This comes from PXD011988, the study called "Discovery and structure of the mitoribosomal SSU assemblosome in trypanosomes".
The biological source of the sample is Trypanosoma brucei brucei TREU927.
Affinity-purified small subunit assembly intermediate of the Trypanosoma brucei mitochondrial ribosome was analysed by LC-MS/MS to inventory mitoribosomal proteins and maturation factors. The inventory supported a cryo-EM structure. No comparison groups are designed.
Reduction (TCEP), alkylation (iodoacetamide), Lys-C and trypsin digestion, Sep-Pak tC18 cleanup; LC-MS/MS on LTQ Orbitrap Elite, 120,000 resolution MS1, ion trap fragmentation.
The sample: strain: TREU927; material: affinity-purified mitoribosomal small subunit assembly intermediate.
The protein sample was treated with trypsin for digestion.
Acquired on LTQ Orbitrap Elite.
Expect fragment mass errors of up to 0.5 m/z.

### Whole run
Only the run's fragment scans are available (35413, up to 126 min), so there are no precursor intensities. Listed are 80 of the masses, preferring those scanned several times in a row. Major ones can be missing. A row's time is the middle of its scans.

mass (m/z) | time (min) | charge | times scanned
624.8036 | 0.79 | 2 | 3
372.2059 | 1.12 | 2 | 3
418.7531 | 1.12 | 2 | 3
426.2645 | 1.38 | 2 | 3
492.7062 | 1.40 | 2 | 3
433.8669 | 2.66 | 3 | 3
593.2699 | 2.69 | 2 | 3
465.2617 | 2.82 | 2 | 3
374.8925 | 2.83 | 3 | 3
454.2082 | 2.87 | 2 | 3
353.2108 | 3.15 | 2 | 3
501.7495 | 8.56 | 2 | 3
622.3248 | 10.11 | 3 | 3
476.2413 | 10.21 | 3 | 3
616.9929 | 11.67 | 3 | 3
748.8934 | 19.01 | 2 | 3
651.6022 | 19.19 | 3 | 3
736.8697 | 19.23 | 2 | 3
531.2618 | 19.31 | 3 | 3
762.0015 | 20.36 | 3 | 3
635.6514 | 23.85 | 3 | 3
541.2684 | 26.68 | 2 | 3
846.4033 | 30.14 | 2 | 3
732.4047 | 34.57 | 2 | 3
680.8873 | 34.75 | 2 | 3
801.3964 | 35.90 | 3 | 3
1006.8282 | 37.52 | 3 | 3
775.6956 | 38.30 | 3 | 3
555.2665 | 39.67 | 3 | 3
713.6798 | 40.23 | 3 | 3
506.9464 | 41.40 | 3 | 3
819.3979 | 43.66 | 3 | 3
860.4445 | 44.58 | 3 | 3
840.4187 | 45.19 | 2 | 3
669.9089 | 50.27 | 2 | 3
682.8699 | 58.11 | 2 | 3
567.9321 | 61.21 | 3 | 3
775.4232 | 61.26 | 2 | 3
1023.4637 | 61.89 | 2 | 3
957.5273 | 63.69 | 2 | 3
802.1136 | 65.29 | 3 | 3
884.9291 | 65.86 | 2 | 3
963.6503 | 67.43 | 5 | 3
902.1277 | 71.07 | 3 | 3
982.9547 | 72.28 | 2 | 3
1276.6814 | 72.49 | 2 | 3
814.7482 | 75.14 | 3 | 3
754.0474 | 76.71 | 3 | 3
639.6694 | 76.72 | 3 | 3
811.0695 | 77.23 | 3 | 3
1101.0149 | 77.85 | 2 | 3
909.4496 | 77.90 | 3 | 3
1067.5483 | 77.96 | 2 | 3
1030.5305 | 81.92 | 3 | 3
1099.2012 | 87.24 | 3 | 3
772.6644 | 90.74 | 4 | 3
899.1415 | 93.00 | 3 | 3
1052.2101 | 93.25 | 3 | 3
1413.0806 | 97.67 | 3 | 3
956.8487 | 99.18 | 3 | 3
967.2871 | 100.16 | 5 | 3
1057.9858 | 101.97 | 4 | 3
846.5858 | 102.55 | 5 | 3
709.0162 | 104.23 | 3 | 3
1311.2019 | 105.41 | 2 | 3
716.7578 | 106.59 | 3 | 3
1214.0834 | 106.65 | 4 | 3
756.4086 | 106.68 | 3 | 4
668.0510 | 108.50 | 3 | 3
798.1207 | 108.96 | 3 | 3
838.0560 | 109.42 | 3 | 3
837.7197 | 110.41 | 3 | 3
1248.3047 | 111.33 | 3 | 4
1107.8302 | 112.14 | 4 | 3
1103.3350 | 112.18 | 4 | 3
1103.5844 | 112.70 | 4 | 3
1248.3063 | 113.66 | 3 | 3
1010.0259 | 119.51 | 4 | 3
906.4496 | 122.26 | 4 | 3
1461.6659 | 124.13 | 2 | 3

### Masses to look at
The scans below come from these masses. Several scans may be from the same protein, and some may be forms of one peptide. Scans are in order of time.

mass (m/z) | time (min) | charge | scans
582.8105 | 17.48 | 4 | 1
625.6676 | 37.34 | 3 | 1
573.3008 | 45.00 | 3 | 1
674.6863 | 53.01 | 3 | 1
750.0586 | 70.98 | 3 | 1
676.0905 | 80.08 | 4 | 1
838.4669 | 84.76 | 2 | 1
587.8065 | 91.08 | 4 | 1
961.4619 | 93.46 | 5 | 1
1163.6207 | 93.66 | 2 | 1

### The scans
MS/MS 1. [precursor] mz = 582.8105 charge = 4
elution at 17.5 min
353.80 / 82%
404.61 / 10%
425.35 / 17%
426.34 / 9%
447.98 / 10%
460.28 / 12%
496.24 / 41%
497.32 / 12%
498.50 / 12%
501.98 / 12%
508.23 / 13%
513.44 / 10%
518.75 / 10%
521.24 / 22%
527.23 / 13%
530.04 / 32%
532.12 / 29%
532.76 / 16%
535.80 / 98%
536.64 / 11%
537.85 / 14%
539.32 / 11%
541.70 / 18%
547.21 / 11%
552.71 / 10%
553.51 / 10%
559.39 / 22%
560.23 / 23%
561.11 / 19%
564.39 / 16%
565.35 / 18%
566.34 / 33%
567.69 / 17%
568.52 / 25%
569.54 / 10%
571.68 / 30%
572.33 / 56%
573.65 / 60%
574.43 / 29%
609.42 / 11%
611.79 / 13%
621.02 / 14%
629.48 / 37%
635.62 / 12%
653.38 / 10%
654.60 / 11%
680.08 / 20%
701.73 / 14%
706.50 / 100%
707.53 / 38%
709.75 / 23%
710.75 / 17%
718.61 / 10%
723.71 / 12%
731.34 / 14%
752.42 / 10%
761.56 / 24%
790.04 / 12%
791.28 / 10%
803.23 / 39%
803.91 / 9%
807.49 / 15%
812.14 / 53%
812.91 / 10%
Matched peaks:
425.35	y3
496.24	y4
609.42	y5
706.50	y6
353.80	y6 2+
807.49	y7
629.48	b11 2+
680.08	b12 2+
761.56	b13 2+
812.14	b14 2+
497.32	y4 M+1
Top candidate: HAVLHDQNKVDTYTPLAHIR
Chance of being right: 0.99
Source protein: oxoglutarate dehydrogenase (succinyl-transferring) (Tb11.01.1740, Q383T1)

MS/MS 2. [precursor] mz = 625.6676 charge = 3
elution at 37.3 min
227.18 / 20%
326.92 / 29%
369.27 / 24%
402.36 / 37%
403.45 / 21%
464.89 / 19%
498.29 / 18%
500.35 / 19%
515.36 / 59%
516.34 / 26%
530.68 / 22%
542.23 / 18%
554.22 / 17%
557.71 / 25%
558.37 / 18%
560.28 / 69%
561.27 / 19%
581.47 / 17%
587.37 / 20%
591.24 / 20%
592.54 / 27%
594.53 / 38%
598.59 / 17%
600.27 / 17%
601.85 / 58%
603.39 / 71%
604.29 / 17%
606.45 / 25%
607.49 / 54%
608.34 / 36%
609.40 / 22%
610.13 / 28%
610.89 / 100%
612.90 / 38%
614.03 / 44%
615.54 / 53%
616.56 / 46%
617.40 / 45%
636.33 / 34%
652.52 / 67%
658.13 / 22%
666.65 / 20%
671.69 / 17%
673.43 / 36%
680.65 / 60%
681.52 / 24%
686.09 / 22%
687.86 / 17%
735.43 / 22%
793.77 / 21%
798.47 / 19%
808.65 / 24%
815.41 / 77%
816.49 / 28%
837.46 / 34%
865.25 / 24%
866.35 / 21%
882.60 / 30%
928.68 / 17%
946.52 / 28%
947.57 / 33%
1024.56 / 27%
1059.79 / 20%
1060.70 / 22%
Matched peaks:
402.36	y3
515.36	y4
652.52	y5
326.92	y5 2+
815.41	y6
928.68	y7
557.71	y9 2+
687.86	y11 2+
369.27	b3
500.35	b4
946.52	b8
1059.79	b9
530.68	b9 2+
680.65	b11 2+
793.77	b13 2+
498.29	y4-NH3
798.47	y6-NH3
464.89	y7 2+ or b8-H2O 2+
516.34	y4 M+1
816.49	y6 M+1
Top candidate: RLVMC(+57.02)TGQIYHILNR selected as M+1
Chance of being right: 0.95
Source protein: oxoglutarate dehydrogenase (succinyl-transferring) (Tb11.01.1740, Q383T1)

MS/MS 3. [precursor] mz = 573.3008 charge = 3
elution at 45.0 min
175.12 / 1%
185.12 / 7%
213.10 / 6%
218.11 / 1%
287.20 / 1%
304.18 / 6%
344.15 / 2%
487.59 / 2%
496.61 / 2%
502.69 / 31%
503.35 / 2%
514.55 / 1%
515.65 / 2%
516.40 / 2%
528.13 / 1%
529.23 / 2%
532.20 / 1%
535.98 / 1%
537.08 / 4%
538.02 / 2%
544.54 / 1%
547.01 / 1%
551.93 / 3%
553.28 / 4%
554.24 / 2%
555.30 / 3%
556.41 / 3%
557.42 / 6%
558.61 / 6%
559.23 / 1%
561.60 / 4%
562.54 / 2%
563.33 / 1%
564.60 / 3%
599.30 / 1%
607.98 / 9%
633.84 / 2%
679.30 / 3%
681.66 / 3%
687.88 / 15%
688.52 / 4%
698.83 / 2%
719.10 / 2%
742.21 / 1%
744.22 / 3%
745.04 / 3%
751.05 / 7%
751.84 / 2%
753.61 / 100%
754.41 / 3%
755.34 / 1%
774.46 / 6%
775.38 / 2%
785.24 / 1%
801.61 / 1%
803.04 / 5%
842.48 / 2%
Matched peaks:
557.42	y9 2+
607.98	y10 2+
687.88	y11 2+
753.61	y12 2+
502.69	y12 3+
803.04	y13 2+
213.10	b2
185.12	a2
Top candidate: LVMC(+57.02)TGQIYHILNR
Chance of being right: 0.99
Source protein: oxoglutarate dehydrogenase (succinyl-transferring) (Tb11.01.1740, Q383T1)

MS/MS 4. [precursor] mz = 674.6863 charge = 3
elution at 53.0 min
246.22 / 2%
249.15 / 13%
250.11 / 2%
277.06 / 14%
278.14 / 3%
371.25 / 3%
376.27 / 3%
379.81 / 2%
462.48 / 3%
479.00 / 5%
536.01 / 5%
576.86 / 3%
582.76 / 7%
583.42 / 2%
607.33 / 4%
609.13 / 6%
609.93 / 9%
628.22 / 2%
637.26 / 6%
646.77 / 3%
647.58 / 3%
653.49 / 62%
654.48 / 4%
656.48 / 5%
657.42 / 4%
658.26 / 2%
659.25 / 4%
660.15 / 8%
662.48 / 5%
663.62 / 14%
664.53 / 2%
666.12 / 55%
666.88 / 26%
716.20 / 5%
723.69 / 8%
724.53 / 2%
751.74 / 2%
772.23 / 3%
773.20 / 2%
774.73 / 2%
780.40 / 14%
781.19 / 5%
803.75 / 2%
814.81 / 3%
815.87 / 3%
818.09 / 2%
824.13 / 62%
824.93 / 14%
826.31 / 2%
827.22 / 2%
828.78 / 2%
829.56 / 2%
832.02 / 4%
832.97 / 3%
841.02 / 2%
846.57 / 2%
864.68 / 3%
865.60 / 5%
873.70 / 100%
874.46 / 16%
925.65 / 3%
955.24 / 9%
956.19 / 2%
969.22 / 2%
Matched peaks:
246.22	y2
479.00	y8 2+
536.01	y9 2+
666.12	y11 2+
780.40	y13 2+
824.13	y14 2+
873.70	y15 2+
955.24	y16 2+
277.06	b2
376.27	b3
249.15	a2
Top candidate: LYVSNDIFNPTHVYLAR
Chance of being right: 0.99
Source protein: Uncharacterized protein (Tb03.30P12.1100, Q57ZA3)

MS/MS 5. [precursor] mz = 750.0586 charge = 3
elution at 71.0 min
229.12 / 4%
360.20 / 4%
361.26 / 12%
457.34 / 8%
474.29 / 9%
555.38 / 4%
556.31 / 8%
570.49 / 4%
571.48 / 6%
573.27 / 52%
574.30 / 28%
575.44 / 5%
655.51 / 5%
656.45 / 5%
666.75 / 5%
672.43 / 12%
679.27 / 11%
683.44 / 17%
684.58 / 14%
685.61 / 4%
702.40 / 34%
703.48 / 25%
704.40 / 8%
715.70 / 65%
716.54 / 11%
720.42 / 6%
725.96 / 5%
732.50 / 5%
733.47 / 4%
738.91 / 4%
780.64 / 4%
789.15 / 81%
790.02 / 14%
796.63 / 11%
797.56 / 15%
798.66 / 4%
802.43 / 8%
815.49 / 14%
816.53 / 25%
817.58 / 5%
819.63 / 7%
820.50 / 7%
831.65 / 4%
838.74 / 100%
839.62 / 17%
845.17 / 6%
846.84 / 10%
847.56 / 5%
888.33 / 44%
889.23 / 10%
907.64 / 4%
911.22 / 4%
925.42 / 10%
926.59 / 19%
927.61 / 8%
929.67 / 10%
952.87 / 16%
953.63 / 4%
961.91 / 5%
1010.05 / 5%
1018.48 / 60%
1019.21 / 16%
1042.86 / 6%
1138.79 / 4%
Matched peaks:
715.70	y12 2+
789.15	y13 2+
838.74	y14 2+
888.33	y15 2+
952.87	y16 2+
1018.48	y17 2+
679.27	y17 3+
474.29	b4
573.27	b5
672.43	b6
556.31	b5-NH3
802.43	b7-NH3
846.84	b15-H2O 2+
Top candidate: VNMEVVFPSTPAQYFHLLR
Chance of being right: 0.90
Source protein: oxoglutarate dehydrogenase (succinyl-transferring) (Tb11.01.1740, Q383T1)

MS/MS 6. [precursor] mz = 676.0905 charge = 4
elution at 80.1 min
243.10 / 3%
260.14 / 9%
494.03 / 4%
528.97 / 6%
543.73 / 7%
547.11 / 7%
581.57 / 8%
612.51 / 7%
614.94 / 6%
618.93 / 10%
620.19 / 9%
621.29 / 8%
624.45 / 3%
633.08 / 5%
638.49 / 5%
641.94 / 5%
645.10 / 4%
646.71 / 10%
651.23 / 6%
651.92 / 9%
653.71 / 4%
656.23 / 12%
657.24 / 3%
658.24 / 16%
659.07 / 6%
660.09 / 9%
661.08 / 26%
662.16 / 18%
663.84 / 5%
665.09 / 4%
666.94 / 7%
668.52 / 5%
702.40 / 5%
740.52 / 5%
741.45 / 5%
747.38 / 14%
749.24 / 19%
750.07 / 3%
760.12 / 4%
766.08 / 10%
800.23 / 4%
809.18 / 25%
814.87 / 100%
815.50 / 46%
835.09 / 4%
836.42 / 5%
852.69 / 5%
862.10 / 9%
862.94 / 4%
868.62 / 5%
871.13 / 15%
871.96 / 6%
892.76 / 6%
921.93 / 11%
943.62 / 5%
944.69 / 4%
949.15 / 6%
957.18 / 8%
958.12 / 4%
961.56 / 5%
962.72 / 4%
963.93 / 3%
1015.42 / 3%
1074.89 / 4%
Matched peaks: no ion series assigned
Top candidate: none found

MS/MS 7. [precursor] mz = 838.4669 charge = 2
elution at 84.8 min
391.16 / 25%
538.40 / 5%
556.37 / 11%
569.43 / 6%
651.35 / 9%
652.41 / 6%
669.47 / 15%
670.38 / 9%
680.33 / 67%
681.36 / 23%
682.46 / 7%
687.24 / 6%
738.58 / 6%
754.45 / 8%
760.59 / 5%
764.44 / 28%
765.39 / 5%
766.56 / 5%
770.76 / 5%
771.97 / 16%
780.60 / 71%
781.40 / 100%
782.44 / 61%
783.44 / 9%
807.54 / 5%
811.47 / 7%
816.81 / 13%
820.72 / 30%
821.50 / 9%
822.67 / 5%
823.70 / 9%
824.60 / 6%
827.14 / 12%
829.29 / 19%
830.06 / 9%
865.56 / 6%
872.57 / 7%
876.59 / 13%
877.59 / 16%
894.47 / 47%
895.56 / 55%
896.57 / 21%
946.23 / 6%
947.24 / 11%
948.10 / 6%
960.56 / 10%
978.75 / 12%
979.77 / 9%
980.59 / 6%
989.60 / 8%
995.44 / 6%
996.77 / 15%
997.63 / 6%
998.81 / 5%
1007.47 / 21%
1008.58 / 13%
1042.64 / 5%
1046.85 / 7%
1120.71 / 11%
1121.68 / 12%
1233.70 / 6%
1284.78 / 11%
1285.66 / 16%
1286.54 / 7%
Matched peaks:
680.33	y5
781.40	y6
894.47	y7
1007.47	y8
1120.71	y9
1233.70	y10
556.37	b5
669.47	b6
895.56	b8
996.77	b9
538.40	b5-H2O
651.35	b6-H2O
764.44	b7-H2O
877.59	b8-H2O
829.29	precursor-H2O 2+
670.38	b6 M+1
681.36	y5 M+1
765.39	b7-H2O M+1
896.57	b8 M+1
997.63	b9 M+1
1008.58	y8 M+1
Top candidate: TPMLLLLLTPNMYR
Chance of being right: 0.90
Source protein: Uncharacterized protein (Tb03.30P12.1100, Q57ZA3)

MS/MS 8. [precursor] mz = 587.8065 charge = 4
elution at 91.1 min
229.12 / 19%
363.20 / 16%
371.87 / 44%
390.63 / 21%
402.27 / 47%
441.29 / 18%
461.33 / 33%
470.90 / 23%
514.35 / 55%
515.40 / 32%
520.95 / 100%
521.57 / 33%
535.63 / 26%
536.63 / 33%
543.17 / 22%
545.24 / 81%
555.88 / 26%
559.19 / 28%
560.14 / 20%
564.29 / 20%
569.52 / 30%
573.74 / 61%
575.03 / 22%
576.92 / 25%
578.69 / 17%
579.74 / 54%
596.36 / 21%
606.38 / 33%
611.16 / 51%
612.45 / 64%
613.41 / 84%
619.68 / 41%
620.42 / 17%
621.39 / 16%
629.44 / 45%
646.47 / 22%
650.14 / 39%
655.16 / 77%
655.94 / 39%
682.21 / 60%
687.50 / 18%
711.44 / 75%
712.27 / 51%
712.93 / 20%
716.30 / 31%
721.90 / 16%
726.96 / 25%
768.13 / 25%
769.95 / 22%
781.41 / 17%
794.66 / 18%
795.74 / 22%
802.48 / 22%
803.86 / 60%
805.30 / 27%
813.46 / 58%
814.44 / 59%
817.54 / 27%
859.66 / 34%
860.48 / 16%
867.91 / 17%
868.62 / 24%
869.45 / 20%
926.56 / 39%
Matched peaks:
569.52	y5
711.44	y13 2+
768.13	y14 2+
803.86	y15 2+
867.91	y16 2+
229.12	b2
543.17	b5
814.44	b8
596.36	b6-H2O
564.29	b11-H2O 2+
573.74	b11 2+ or y10 2+
Top candidate: IDWGAAEALAFGSLLLEGTHVR with a sodium ion in place of a proton (+21.982 Da) (unlocalised)
Chance of being right: 0.40
Source protein: oxoglutarate dehydrogenase (succinyl-transferring) (Tb11.01.1740, Q383T1), if the peptide is right

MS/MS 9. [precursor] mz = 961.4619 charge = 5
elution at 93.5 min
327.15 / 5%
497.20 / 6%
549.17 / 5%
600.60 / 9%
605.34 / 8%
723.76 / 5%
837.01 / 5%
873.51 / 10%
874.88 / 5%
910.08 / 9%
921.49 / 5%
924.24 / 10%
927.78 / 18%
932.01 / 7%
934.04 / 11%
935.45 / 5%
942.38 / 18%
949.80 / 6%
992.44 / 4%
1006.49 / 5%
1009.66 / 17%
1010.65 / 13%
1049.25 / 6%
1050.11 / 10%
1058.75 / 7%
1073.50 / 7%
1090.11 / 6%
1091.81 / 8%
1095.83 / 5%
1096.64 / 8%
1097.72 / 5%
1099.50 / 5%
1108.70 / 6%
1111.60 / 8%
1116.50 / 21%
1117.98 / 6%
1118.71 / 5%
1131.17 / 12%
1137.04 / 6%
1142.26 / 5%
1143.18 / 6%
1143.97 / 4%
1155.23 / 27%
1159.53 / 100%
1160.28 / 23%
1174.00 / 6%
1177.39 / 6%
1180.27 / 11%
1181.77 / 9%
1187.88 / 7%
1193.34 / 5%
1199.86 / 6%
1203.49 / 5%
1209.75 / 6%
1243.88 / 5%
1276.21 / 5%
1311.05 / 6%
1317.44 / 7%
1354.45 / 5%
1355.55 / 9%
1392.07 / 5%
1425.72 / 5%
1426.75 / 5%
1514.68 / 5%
Matched peaks: no ion series assigned
Top candidate: unassigned

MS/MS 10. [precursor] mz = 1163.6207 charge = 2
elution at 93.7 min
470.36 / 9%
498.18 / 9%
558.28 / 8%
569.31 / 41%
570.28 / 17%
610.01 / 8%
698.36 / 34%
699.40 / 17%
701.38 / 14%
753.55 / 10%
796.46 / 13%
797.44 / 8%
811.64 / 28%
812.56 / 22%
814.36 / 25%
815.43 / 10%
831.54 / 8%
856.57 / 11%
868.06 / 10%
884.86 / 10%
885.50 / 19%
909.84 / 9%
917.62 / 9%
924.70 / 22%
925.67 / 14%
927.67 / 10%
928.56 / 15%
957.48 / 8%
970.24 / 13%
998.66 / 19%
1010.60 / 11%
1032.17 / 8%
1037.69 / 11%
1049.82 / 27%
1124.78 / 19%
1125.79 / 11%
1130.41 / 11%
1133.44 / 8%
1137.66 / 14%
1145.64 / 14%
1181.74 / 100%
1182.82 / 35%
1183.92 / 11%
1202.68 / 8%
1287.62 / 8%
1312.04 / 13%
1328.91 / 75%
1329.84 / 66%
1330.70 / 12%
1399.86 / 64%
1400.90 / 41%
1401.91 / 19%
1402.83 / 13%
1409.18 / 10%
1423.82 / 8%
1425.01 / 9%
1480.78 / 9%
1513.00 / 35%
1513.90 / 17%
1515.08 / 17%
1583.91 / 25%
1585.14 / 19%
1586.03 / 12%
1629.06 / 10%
Matched peaks:
569.31	y5
698.36	y6
811.64	y7
924.70	y8
1037.69	y9
1124.78	y10
1181.74	y11
1328.91	y12
1399.86	y13
1513.00	y14
1583.91	y15
1049.82	y20 2+
814.36	b8
927.67	b9
998.66	b10
1145.64	b11
1202.68	b12
1629.06	b16
796.46	b8-H2O
570.28	y5 M+1
699.40	y6 M+1
797.44	b8-H2O M+1
815.43	b8 M+1
925.67	y8 M+1
1125.79	y10 M+1
1182.82	y11 M+1
1329.84	y12 M+1
1400.90	y13 M+1
1513.90	y14 M+1
Top candidate: IDWGAAEALAFGSLLLEGTHVR
Chance of being right: 0.90
Source protein: oxoglutarate dehydrogenase (succinyl-transferring) (Tb11.01.1740, Q383T1)

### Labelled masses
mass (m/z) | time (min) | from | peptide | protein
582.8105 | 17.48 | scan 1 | HAVLHDQNKVDTYTPLAHIR | oxoglutarate dehydrogenase (succinyl-transferring) (Q383T1)
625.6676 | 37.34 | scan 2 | RLVMC(+57.02)TGQIYHILNR selected as M+1 | oxoglutarate dehydrogenase (succinyl-transferring) (Q383T1)
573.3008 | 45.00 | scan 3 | LVMC(+57.02)TGQIYHILNR | oxoglutarate dehydrogenase (succinyl-transferring) (Q383T1)
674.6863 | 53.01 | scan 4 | LYVSNDIFNPTHVYLAR | Uncharacterized protein (Q57ZA3)
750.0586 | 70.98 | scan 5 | VNMEVVFPSTPAQYFHLLR | oxoglutarate dehydrogenase (succinyl-transferring) (Q383T1)
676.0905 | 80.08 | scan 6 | unlabelled | -
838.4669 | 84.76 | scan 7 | TPMLLLLLTPNMYR | Uncharacterized protein (Q57ZA3)
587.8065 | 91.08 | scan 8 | IDWGAAEALAFGSLLLEGTHVR and a sodium ion in place of a proton (+21.982 Da), position not fixed by the fragments (only a guess) | oxoglutarate dehydrogenase (succinyl-transferring) (Q383T1), if the peptide is right
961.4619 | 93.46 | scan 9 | unlabelled | -
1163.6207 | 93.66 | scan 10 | IDWGAAEALAFGSLLLEGTHVR | oxoglutarate dehydrogenase (succinyl-transferring) (Q383T1)

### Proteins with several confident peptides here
- Scans 1, 2, 3, 5 and 10: 5 peptides of oxoglutarate dehydrogenase (succinyl-transferring) (Tb11.01.1740, Q383T1). These scans cover residues 652-673, 688-707, 820-838 and 890-904 of its 1005 residues. Scan 8 may belong here too.
- Scans 4 and 7: 2 peptides of Uncharacterized protein (Tb03.30P12.1100, Q57ZA3). These scans cover residues 66-82 and 123-136 of its 260 residues.